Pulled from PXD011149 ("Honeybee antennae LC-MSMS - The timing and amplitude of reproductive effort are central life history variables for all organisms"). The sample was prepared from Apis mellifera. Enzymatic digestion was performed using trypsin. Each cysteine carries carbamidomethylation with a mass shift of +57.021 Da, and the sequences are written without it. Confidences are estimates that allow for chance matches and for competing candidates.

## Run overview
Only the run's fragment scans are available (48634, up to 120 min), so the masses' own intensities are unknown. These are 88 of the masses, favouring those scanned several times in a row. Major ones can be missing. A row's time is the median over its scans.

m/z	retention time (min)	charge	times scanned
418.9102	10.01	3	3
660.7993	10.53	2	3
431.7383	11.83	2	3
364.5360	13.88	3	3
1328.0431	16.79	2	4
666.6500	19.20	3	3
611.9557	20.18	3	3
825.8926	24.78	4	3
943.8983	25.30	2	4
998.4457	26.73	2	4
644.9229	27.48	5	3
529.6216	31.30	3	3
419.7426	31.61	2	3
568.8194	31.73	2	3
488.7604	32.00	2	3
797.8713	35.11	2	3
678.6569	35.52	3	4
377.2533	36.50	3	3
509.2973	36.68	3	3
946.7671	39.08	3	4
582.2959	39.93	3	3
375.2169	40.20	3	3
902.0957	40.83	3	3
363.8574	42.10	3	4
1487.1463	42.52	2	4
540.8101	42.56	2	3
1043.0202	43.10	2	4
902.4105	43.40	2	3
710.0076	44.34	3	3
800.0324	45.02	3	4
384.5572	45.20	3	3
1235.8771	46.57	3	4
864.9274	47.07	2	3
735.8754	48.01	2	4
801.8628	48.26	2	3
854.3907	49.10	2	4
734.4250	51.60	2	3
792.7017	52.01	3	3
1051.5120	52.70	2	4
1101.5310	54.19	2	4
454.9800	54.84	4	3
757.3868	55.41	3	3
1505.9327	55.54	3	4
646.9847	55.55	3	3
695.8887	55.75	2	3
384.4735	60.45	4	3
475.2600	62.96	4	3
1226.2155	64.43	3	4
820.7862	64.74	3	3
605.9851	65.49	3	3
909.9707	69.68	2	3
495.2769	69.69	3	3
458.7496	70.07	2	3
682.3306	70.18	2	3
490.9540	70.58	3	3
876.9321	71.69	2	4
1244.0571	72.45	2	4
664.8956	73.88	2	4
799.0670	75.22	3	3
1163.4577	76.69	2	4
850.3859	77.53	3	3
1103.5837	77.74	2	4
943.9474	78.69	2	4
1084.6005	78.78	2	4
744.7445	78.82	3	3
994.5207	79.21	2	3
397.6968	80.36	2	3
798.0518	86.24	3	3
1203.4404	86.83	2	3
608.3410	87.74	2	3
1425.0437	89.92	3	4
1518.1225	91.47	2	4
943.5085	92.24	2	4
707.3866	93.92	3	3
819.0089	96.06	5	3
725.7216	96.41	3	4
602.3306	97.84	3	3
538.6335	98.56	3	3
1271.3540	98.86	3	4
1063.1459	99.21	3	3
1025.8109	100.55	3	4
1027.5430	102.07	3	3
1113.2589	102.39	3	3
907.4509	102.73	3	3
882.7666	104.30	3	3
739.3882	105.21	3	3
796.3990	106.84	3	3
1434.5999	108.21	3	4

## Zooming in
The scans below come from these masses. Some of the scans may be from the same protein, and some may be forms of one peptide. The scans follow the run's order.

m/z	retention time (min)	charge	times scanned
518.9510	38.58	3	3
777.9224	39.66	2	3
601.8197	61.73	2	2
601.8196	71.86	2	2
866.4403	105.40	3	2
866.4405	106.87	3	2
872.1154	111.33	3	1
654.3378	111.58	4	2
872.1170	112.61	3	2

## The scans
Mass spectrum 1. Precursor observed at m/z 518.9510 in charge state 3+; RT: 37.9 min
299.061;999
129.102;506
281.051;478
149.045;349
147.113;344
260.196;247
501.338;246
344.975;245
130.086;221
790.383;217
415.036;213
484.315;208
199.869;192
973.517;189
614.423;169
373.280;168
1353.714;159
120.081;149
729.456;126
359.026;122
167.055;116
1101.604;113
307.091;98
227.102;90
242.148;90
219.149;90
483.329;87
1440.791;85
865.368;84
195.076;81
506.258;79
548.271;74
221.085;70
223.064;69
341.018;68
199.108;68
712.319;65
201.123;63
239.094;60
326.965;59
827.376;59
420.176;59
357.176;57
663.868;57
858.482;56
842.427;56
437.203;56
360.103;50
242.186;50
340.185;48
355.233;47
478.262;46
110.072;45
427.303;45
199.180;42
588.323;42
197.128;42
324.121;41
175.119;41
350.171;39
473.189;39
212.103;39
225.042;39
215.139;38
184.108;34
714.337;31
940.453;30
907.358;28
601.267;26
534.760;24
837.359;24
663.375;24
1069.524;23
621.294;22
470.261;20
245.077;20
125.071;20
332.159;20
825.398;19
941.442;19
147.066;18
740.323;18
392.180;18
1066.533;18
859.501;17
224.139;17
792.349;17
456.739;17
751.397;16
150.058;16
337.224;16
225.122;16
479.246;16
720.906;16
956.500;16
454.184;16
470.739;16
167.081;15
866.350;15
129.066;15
Matches:
* NPELKDEDIQILK: 99%
Source protein: Uncharacterized protein LOC413056 (LOC413056, A0A7M7MY60)
Peaks accounted for:
* 147.113 = y1
* 260.196 = y2
* 373.280 = y3
* 501.338 = y4
* 614.423 = y5
* 729.456 = y6
* 973.517 = y8
* 1101.604 = y9
* 1440.791 = y12
* 720.906 = y12²⁺
* 212.103 = b2
* 129.102 = y1-H2O
* 130.086 = y1-NH3
* 242.186 = y2-H2O
* 483.329 = y4-H2O
* 484.315 = y4-NH3
* 956.500 = y8-NH3
* 478.262 = y8-H2O²⁺
* 195.076 = b2-NH3
* 324.121 = b3-NH3
* 437.203 = b4-NH3
* 184.108 = a2
* 340.185 = int. PEL
* 355.233 = int. IQI
* 357.176 = int. DIQ
* 360.103 = int. DED
* 470.261 = int. DIQI
* 473.189 = int. DEDI

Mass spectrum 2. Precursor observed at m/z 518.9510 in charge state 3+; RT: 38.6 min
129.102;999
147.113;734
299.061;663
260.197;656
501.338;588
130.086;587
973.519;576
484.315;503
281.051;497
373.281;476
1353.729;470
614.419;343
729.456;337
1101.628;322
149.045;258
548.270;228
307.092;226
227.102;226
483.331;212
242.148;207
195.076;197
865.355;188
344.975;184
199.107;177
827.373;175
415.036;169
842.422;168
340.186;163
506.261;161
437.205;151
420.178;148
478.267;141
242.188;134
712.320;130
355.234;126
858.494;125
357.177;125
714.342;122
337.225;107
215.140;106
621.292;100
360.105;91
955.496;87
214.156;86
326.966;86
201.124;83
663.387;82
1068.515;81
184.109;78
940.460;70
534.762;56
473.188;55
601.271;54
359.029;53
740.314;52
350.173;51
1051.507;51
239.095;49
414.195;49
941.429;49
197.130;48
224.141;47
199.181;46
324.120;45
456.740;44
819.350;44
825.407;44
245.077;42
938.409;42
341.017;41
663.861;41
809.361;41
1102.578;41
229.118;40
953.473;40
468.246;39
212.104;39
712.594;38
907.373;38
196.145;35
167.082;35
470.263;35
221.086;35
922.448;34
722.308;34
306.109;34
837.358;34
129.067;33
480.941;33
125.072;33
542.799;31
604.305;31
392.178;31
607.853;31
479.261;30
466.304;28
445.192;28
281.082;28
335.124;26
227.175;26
The same precursor as scan 1. Shared peaks include that scan's b2, y1, y2, y3, y4, y5, y6 and y8.
Matches:
* NPELKDEDIQILK: 99%
Source protein: Uncharacterized protein LOC413056 (LOC413056, A0A7M7MY60)
Peaks accounted for:
* 147.113 = y1
* 260.197 = y2
* 373.281 = y3
* 501.338 = y4
* 614.419 = y5
* 729.456 = y6
* 858.494 = y7
* 973.519 = y8
* 607.853 = y10²⁺
* 212.104 = b2
* 941.429 = b8
* 129.102 = y1-H2O
* 130.086 = y1-NH3
* 242.188 = y2-H2O
* 483.331 = y4-H2O
* 484.315 = y4-NH3
* 542.799 = y9-NH3²⁺
* 663.861 = y11-NH3²⁺
* 195.076 = b2-NH3
* 324.120 = b3-NH3
* 437.205 = b4-NH3
* 809.361 = b7-NH3
* 184.109 = a2
* 199.107 = int. PE-CO
* 199.181 = int. IL-CO
* 201.124 = int. DI-CO
* 214.156 = int. IQ-CO
* 227.102 = int. PE
* 227.175 = int. IL
* 229.118 = int. DI
* 242.148 = int. IQ
* 245.077 = int. DE
* 340.186 = int. PEL
* 355.234 = int. IQI
* 357.177 = int. DIQ
* 360.105 = int. DED
* 470.263 = int. DIQI
* 473.188 = int. DEDI

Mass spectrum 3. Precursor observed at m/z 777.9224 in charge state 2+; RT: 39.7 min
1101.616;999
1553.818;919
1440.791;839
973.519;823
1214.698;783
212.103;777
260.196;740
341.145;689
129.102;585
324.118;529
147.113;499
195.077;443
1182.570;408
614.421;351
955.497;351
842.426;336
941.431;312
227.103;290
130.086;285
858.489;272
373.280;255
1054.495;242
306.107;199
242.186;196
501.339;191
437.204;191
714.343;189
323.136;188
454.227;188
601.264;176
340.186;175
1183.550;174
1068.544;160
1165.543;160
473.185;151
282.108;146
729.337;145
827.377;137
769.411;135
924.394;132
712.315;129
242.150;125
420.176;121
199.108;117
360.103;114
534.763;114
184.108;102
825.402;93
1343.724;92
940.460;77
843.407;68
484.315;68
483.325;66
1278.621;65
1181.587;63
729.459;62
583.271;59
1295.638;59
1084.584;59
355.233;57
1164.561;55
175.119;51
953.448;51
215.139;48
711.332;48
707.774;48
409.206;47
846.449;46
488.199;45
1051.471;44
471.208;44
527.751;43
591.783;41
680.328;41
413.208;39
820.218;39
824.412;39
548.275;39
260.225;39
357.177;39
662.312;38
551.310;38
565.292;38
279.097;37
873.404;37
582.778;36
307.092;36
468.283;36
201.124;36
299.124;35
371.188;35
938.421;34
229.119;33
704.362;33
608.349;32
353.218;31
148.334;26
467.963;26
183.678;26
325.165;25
The same neutral mass as scan 1, at another charge, but 2 min later. The peaks in common include scan 1's y2, y3, y4, y5, y6, y8, y9 and y12.
Matches:
* NPELKDEDIQILK: 99%
Source protein: Uncharacterized protein LOC413056 (LOC413056, A0A7M7MY60)
Peaks accounted for:
* 147.113 = y1
* 260.196 = y2
* 373.280 = y3
* 501.339 = y4
* 614.421 = y5
* 729.459 = y6
* 858.489 = y7
* 973.519 = y8
* 1101.616 = y9
* 551.310 = y9²⁺
* 1214.698 = y10
* 1343.724 = y11
* 1440.791 = y12
* 212.103 = b2
* 341.145 = b3
* 454.227 = b4
* 941.431 = b8
* 471.208 = b8²⁺
* 1054.495 = b9
* 527.751 = b9²⁺
* 1182.570 = b10
* 591.783 = b10²⁺
* 1295.638 = b11
* 129.102 = y1-H2O
* 130.086 = y1-NH3
* 242.186 = y2-H2O
* 483.325 = y4-H2O
* 484.315 = y4-NH3
* 955.497 = y8-H2O
* 1084.584 = y9-NH3
* 195.077 = b2-NH3
* 323.136 = b3-H2O
* 324.118 = b3-NH3
* 437.204 = b4-NH3
* 565.292 = b5-NH3
* 680.328 = b6-NH3
* 924.394 = b8-NH3
* 1164.561 = b10-H2O
* 1165.543 = b10-NH3
* 582.778 = b10-H2O²⁺
* 583.271 = b10-NH3²⁺
* 1278.621 = b11-NH3
* 184.108 = a2
* 769.411 = precursor-NH3²⁺
* 199.108 = int. PE-CO
* 201.124 = int. DI-CO
* 227.103 = int. PE
* 229.119 = int. DI
* 242.150 = int. IQ
* 340.186 = int. PEL
* 355.233 = int. IQI
* 357.177 = int. DIQ
* 360.103 = int. DED
* 468.283 = int. PELK
* 473.185 = int. DEDI
* 488.199 = int. KDED

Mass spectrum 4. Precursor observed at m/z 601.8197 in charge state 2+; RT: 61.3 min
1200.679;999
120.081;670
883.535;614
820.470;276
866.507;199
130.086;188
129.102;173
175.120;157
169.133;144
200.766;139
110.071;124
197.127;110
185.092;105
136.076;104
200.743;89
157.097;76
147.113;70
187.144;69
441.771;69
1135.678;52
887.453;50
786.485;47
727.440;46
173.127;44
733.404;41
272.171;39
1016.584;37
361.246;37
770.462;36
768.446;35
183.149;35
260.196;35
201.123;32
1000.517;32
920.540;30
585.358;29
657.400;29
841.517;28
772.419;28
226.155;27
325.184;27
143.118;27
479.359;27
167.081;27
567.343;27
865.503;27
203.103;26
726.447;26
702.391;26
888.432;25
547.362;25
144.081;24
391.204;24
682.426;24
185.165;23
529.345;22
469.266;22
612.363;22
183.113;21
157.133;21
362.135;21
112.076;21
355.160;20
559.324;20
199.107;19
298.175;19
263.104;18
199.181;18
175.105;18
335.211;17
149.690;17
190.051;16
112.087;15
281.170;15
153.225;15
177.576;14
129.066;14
Matches:
* TTIDTYFTIK: 99%
Source protein: Uncharacterized protein LOC413056 (LOC413056, A0A7M7MY60)
Peaks accounted for:
* 147.113 = y1
* 260.196 = y2
* 361.246 = y3
* 772.419 = y6
* 887.453 = y7
* 1000.517 = y8
* 203.103 = b2
* 129.102 = y1-H2O
* 130.086 = y1-NH3
* 185.092 = b2-H2O
* 298.175 = b3-H2O
* 175.105 = a2
* 120.081 = F immonium
* 136.076 = Y immonium

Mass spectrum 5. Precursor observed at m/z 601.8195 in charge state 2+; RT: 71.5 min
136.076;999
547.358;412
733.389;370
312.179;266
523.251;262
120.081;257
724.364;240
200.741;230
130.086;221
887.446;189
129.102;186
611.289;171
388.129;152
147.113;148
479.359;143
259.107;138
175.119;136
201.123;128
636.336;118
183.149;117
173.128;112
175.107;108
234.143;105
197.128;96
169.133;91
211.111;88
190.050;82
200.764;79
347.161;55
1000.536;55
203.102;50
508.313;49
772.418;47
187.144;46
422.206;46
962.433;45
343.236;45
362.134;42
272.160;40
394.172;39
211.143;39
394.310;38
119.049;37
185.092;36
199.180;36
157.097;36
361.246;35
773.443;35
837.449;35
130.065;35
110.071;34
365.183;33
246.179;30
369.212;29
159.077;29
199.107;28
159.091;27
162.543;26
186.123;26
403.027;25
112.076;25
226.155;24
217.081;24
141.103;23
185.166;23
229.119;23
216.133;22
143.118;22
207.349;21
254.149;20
Same precursor as scan 4, but 10 min later. The peaks in common include scan 4's b2, y1, y3, y6, y7 and y8.
Matches:
* TTIDTYFTIK: 99%
Source protein: Uncharacterized protein LOC413056 (LOC413056, A0A7M7MY60)
Peaks accounted for:
* 147.113 = y1
* 361.246 = y3
* 508.313 = y4
* 772.418 = y6
* 887.446 = y7
* 1000.536 = y8
* 203.102 = b2
* 129.102 = y1-H2O
* 130.086 = y1-NH3
* 343.236 = y3-H2O
* 185.092 = b2-H2O
* 175.107 = a2
* 120.081 = F immonium
* 136.076 = Y immonium

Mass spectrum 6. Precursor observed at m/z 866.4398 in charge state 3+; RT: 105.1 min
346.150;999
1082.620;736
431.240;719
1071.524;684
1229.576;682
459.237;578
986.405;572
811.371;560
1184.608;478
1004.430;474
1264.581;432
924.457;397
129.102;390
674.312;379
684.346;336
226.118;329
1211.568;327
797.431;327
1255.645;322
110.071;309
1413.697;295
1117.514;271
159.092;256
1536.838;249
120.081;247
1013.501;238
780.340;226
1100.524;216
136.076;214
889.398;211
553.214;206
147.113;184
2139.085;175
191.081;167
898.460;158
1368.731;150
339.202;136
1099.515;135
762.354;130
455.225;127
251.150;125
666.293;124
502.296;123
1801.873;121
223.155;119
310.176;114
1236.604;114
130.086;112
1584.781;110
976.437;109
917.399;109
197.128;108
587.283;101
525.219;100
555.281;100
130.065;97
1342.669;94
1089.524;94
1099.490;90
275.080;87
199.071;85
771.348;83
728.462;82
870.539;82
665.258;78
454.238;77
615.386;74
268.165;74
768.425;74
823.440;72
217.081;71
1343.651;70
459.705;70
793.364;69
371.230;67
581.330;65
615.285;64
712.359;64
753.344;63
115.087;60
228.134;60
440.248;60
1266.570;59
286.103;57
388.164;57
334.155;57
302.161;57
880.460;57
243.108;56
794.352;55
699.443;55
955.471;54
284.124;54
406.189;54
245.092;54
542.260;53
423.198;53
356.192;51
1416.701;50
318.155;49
Matches:
* [Gln->pyro-Glu]-QPHLPQITDSELALFLHSNYYK: 99%
Source protein: Uncharacterized protein LOC413056 (LOC413056, A0A7M7MY60)
Peaks accounted for:
* 147.113 = y1
* 310.176 = y2
* 587.283 = y4
* 674.312 = y5
* 811.371 = y6
* 406.189 = y6²⁺
* 924.457 = y7
* 1071.524 = y8
* 1184.608 = y9
* 1255.645 = y10
* 1368.731 = y11
* 2139.085 = y18
* 346.150 = b3
* 459.237 = b4
* 684.346 = b6
* 797.431 = b7
* 1013.501 = b9
* 1100.524 = b10
* 1229.576 = b11
* 615.285 = b11²⁺
* 1342.669 = b12
* 1413.697 = b13
* 129.102 = y1-H2O
* 130.086 = y1-NH3
* 455.225 = y3-H2O
* 793.364 = y6-H2O
* 794.352 = y6-NH3
* 191.081 = b2-H2O
* 880.460 = b8-H2O
* 542.260 = b10-NH3²⁺
* 1211.568 = b11-H2O
* 318.155 = a3
* 431.240 = a4
* 199.071 = int. TD-H2O
* 217.081 = int. TD
* 223.155 = int. HL-CO
* 226.118 = int. PQ
* 251.150 = int. HL
* 339.202 = int. LPQ
* 440.248 = int. PQIT
* 555.281 = int. PQITD
* 110.071 = H immonium
* 120.081 = F immonium
* 136.076 = Y immonium

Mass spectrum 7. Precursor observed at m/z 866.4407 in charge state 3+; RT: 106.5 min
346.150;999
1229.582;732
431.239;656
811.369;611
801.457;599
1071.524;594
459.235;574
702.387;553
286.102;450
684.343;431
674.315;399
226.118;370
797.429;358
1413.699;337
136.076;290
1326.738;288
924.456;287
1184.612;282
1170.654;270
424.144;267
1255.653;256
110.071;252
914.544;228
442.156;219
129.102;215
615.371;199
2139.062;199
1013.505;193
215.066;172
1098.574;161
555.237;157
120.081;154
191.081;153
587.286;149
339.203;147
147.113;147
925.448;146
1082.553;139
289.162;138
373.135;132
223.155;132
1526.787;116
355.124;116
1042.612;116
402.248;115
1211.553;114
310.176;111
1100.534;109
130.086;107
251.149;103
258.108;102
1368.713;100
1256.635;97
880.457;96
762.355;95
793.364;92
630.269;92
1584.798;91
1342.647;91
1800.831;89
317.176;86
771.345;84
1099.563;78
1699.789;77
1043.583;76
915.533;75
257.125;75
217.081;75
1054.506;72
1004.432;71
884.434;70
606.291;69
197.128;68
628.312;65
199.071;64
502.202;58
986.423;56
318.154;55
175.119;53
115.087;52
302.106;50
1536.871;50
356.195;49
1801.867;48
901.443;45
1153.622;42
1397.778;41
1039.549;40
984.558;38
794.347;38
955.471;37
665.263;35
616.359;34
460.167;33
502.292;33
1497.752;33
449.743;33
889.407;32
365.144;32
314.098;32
Same precursor as scan 6. Recurring here: that scan's y5, y6, y7, y8, y9, y10, y11 and y18.
Matches:
* [Gln->pyro-Glu]-QPHLPQITDSELALFLHSNYYK: 99%
Source protein: Uncharacterized protein LOC413056 (LOC413056, A0A7M7MY60)
Peaks accounted for:
* 147.113 = y1
* 310.176 = y2
* 587.286 = y4
* 674.315 = y5
* 811.369 = y6
* 924.456 = y7
* 1071.524 = y8
* 1184.612 = y9
* 1255.653 = y10
* 1368.713 = y11
* 1497.752 = y12
* 1584.798 = y13
* 2139.062 = y18
* 346.150 = b3
* 459.235 = b4
* 684.343 = b6
* 797.429 = b7
* 449.743 = b8²⁺
* 1013.505 = b9
* 1100.534 = b10
* 1229.582 = b11
* 1342.647 = b12
* 1413.699 = b13
* 1526.787 = b14
* 129.102 = y1-H2O
* 130.086 = y1-NH3
* 793.364 = y6-H2O
* 794.347 = y6-NH3
* 1054.506 = y8-NH3
* 191.081 = b2-H2O
* 880.457 = b8-H2O
* 1211.553 = b11-H2O
* 606.291 = b11-H2O²⁺
* 318.154 = a3
* 431.239 = a4
* 199.071 = int. TD-H2O
* 217.081 = int. TD
* 223.155 = int. HL-CO
* 226.118 = int. PQ
* 251.149 = int. HL
* 339.203 = int. LPQ
* 365.144 = int. SNY
* 502.202 = int. HSNY
* 110.071 = H immonium
* 120.081 = F immonium
* 136.076 = Y immonium

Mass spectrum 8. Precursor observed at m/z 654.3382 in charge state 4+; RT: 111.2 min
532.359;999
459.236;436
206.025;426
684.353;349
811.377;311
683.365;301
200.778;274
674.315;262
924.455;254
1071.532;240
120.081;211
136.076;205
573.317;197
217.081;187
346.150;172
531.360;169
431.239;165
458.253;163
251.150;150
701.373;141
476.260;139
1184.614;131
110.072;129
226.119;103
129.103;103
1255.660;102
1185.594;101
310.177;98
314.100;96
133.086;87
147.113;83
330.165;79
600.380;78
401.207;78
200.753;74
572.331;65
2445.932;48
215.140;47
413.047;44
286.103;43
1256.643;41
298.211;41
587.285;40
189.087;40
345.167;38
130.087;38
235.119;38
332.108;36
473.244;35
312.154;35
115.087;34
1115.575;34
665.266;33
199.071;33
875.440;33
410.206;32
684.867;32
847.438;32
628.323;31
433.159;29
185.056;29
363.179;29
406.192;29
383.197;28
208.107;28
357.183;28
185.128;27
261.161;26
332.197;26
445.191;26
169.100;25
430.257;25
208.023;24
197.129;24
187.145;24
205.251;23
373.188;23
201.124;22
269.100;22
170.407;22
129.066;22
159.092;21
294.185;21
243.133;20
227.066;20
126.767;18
Against scan 7, this peptide measures about 17.02 Da heavier. Shared peaks include that scan's y2, y4, y5, y6, y7, y8, y9 and y10. Shifted by that mass, divided by the ion's charge: that scan's b3 to 363.179, b4 to 476.260, b6 to 701.373, b8²⁺ to 458.253.
Matches:
* QPHLPQITDSELALFLHSNYYK: 99%
Source protein: Uncharacterized protein LOC413056 (LOC413056, A0A7M7MY60)
Peaks accounted for:
* 147.113 = y1
* 310.177 = y2
* 473.244 = y3
* 587.285 = y4
* 674.315 = y5
* 811.377 = y6
* 406.192 = y6²⁺
* 924.455 = y7
* 1071.532 = y8
* 1184.614 = y9
* 1255.660 = y10
* 628.323 = y10²⁺
* 684.867 = y11²⁺
* 226.119 = b2
* 363.179 = b3
* 476.260 = b4
* 573.317 = b5
* 701.373 = b6
* 458.253 = b8²⁺
* 129.103 = y1-H2O
* 130.087 = y1-NH3
* 208.107 = b2-H2O
* 345.167 = b3-H2O
* 346.150 = b3-NH3
* 459.236 = b4-NH3
* 683.365 = b6-H2O
* 684.353 = b6-NH3
* 185.128 = int. LA
* 187.145 = int. IT-CO
* 189.087 = int. TD-CO
* 197.129 = int. IT-H2O
* 199.071 = int. TD-H2O
* 215.140 = int. IT
* 217.081 = int. TD
* 235.119 = int. PH
* 243.133 = int. EL
* 251.150 = int. HL
* 261.161 = int. LF
* 298.211 = int. LAL
* 312.154 = int. ITD-H2O
* 314.100 = int. DSE-H2O
* 330.165 = int. ITD
* 332.108 = int. DSE
* 332.197 = int. ALF
* 401.207 = int. SELA
* 433.159 = int. TDSE
* 445.191 = int. DSEL
* 110.072 = H immonium
* 120.081 = F immonium
* 136.076 = Y immonium

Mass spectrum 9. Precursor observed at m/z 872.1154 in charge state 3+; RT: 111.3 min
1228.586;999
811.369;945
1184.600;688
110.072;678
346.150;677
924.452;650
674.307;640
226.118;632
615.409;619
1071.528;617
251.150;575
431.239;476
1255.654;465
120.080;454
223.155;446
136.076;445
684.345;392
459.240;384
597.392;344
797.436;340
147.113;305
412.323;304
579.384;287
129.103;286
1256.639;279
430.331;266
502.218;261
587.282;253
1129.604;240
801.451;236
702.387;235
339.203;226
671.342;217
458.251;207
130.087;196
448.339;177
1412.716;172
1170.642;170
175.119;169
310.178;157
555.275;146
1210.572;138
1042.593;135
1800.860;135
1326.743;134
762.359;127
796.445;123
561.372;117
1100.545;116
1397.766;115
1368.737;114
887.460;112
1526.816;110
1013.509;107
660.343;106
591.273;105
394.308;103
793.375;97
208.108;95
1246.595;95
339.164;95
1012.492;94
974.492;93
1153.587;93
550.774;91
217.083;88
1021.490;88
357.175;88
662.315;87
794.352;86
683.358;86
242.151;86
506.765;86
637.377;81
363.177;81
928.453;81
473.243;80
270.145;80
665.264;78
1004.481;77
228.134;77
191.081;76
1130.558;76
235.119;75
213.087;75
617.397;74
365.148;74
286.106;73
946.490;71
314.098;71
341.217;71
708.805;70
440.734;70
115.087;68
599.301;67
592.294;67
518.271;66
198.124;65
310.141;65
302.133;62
Same neutral mass as scan 8, in a different charge state and at about the same time. Shared peaks include that scan's y3, y4, y5, y6, y7, y8, y9 and y10.
Matches:
* QPHLPQITDSELALFLHSNYYK: 99%
Source protein: Uncharacterized protein LOC413056 (LOC413056, A0A7M7MY60)
Peaks accounted for:
* 147.113 = y1
* 310.178 = y2
* 473.243 = y3
* 587.282 = y4
* 674.307 = y5
* 811.369 = y6
* 924.452 = y7
* 1071.528 = y8
* 1184.600 = y9
* 1255.654 = y10
* 1368.737 = y11
* 1800.860 = y15
* 226.118 = b2
* 363.177 = b3
* 458.251 = b8²⁺
* 1246.595 = b11
* 129.103 = y1-H2O
* 130.087 = y1-NH3
* 793.375 = y6-H2O
* 794.352 = y6-NH3
* 1012.492 = y17-H2O²⁺
* 208.108 = b2-H2O
* 346.150 = b3-NH3
* 459.240 = b4-NH3
* 683.358 = b6-H2O
* 684.345 = b6-NH3
* 796.445 = b7-H2O
* 797.436 = b7-NH3
* 1013.509 = b9-NH3
* 506.765 = b9-H2O²⁺
* 1100.545 = b10-NH3
* 550.774 = b10-NH3²⁺
* 1228.586 = b11-H2O
* 671.342 = b12-H2O²⁺
* 1412.716 = b13-H2O
* 198.124 = a2
* 217.083 = int. TD
* 223.155 = int. HL-CO
* 235.119 = int. PH
* 242.151 = int. QI
* 251.150 = int. HL
* 339.203 = int. LPQ
* 555.275 = int. PQITD
* 110.072 = H immonium
* 120.080 = F immonium
* 136.076 = Y immonium

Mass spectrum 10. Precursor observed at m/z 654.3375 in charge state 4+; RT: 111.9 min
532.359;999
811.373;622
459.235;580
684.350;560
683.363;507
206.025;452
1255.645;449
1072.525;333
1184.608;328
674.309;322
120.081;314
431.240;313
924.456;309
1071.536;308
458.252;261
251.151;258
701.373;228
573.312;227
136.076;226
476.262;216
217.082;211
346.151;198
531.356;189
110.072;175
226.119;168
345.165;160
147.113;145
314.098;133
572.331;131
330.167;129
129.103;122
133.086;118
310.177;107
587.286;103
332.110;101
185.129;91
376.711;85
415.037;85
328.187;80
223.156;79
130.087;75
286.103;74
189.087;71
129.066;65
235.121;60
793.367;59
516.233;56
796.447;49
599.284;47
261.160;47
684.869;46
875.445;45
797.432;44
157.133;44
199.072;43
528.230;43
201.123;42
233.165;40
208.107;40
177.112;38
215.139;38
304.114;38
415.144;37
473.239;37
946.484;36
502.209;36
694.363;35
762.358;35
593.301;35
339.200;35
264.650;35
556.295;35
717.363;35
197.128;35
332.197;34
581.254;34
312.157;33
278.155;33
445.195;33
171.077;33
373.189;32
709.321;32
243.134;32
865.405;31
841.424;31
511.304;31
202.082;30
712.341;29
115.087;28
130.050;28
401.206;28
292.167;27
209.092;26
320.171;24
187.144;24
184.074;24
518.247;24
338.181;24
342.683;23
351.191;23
Same precursor as scan 8. Recurring here: scan 8's y4, y5, y6, y7, y8, y9, y10 and y11²⁺.
Matches:
* QPHLPQITDSELALFLHSNYYK: 99%
Source protein: Uncharacterized protein LOC413056 (LOC413056, A0A7M7MY60)
Peaks accounted for:
* 147.113 = y1
* 310.177 = y2
* 473.239 = y3
* 587.286 = y4
* 674.309 = y5
* 811.373 = y6
* 924.456 = y7
* 1071.536 = y8
* 1184.608 = y9
* 1255.645 = y10
* 684.869 = y11²⁺
* 226.119 = b2
* 476.262 = b4
* 573.312 = b5
* 701.373 = b6
* 351.191 = b6²⁺
* 458.252 = b8²⁺
* 129.103 = y1-H2O
* 130.087 = y1-NH3
* 292.167 = y2-H2O
* 793.367 = y6-H2O
* 841.424 = y14-H2O²⁺
* 208.107 = b2-H2O
* 209.092 = b2-NH3
* 345.165 = b3-H2O
* 346.151 = b3-NH3
* 459.235 = b4-NH3
* 556.295 = b5-NH3
* 278.155 = b5-H2O²⁺
* 683.363 = b6-H2O
* 684.350 = b6-NH3
* 796.447 = b7-H2O
* 797.432 = b7-NH3
* 157.133 = int. LA-CO
* 185.129 = int. LA
* 187.144 = int. IT-CO
* 189.087 = int. TD-CO
* 197.128 = int. IT-H2O
* 199.072 = int. TD-H2O
* 202.082 = int. SN
* 215.139 = int. IT
* 217.082 = int. TD
* 223.156 = int. HL-CO
* 233.165 = int. LF-CO
* 235.121 = int. PH
* 243.134 = int. EL
* 251.151 = int. HL
* 261.160 = int. LF
* 286.103 = int. TDS-H2O
* 304.114 = int. TDS
* 312.157 = int. ITD-H2O
* 314.098 = int. DSE-H2O
* 320.171 = int. LHS-H2O
* 330.167 = int. ITD
* 332.110 = int. DSE
* 332.197 = int. ALF
* 338.181 = int. LHS
* 339.200 = int. LPQ
* 401.206 = int. SELA
* 445.195 = int. DSEL
* 511.304 = int. LFLH
* 110.072 = H immonium
* 120.081 = F immonium
* 136.076 = Y immonium

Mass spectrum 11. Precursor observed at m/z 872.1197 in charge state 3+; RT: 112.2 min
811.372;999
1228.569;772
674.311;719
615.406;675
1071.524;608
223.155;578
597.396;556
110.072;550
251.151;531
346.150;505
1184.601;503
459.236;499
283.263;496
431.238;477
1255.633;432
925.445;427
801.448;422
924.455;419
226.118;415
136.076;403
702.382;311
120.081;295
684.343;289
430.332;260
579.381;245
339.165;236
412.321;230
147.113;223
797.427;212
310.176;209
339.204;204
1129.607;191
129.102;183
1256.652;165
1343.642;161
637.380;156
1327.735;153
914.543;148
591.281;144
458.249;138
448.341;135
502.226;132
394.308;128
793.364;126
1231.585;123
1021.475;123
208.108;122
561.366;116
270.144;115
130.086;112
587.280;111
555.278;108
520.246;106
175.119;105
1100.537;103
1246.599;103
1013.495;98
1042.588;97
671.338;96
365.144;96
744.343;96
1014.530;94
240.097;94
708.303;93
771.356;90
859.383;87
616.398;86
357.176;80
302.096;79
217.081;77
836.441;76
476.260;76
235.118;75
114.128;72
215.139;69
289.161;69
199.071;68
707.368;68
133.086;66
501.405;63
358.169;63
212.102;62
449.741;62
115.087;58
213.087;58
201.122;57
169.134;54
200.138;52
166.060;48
Same precursor as scan 9. Recurring here: that scan's y2, y4, y5, y6, y7, y8, y9 and y10.
Matches:
* QPHLPQITDSELALFLHSNYYK: 99%
Source protein: Uncharacterized protein LOC413056 (LOC413056, A0A7M7MY60)
Peaks accounted for:
* 147.113 = y1
* 310.176 = y2
* 587.280 = y4
* 674.311 = y5
* 811.372 = y6
* 924.455 = y7
* 1071.524 = y8
* 1184.601 = y9
* 1255.633 = y10
* 226.118 = b2
* 476.260 = b4
* 458.249 = b8²⁺
* 1246.599 = b11
* 1014.530 = b18²⁺
* 129.102 = y1-H2O
* 130.086 = y1-NH3
* 793.364 = y6-H2O
* 208.108 = b2-H2O
* 346.150 = b3-NH3
* 459.236 = b4-NH3
* 684.343 = b6-NH3
* 797.427 = b7-NH3
* 449.741 = b8-NH3²⁺
* 1013.495 = b9-NH3
* 1100.537 = b10-NH3
* 671.338 = b12-H2O²⁺
* 199.071 = int. TD-H2O
* 215.139 = int. IT
* 217.081 = int. TD
* 223.155 = int. HL-CO
* 235.118 = int. PH
* 251.151 = int. HL
* 339.204 = int. LPQ
* 365.144 = int. SNY
* 555.278 = int. PQITD
* 110.072 = H immonium
* 120.081 = F immonium
* 136.076 = Y immonium

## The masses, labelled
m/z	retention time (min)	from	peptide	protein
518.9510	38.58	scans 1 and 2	NPELKDEDIQILK	Uncharacterized protein LOC413056 (A0A7M7MY60)
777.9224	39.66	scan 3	NPELKDEDIQILK	Uncharacterized protein LOC413056 (A0A7M7MY60)
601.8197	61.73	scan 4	TTIDTYFTIK	Uncharacterized protein LOC413056 (A0A7M7MY60)
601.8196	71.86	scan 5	TTIDTYFTIK	Uncharacterized protein LOC413056 (A0A7M7MY60)
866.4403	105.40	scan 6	[Gln->pyro-Glu]-QPHLPQITDSELALFLHSNYYK	Uncharacterized protein LOC413056 (A0A7M7MY60)
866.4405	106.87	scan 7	[Gln->pyro-Glu]-QPHLPQITDSELALFLHSNYYK	Uncharacterized protein LOC413056 (A0A7M7MY60)
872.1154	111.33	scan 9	QPHLPQITDSELALFLHSNYYK	Uncharacterized protein LOC413056 (A0A7M7MY60)
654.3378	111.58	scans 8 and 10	QPHLPQITDSELALFLHSNYYK	Uncharacterized protein LOC413056 (A0A7M7MY60)
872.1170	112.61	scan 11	QPHLPQITDSELALFLHSNYYK	Uncharacterized protein LOC413056 (A0A7M7MY60)

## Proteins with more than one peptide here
- Scans 1, 2, 3, 4, 5, 6, 7, 8, 9, 10 and 11: 3 peptides of Uncharacterized protein LOC413056 (LOC413056, A0A7M7MY60). These scans cover residues 433-445, 451-472 and 478-487 of its 717 residues.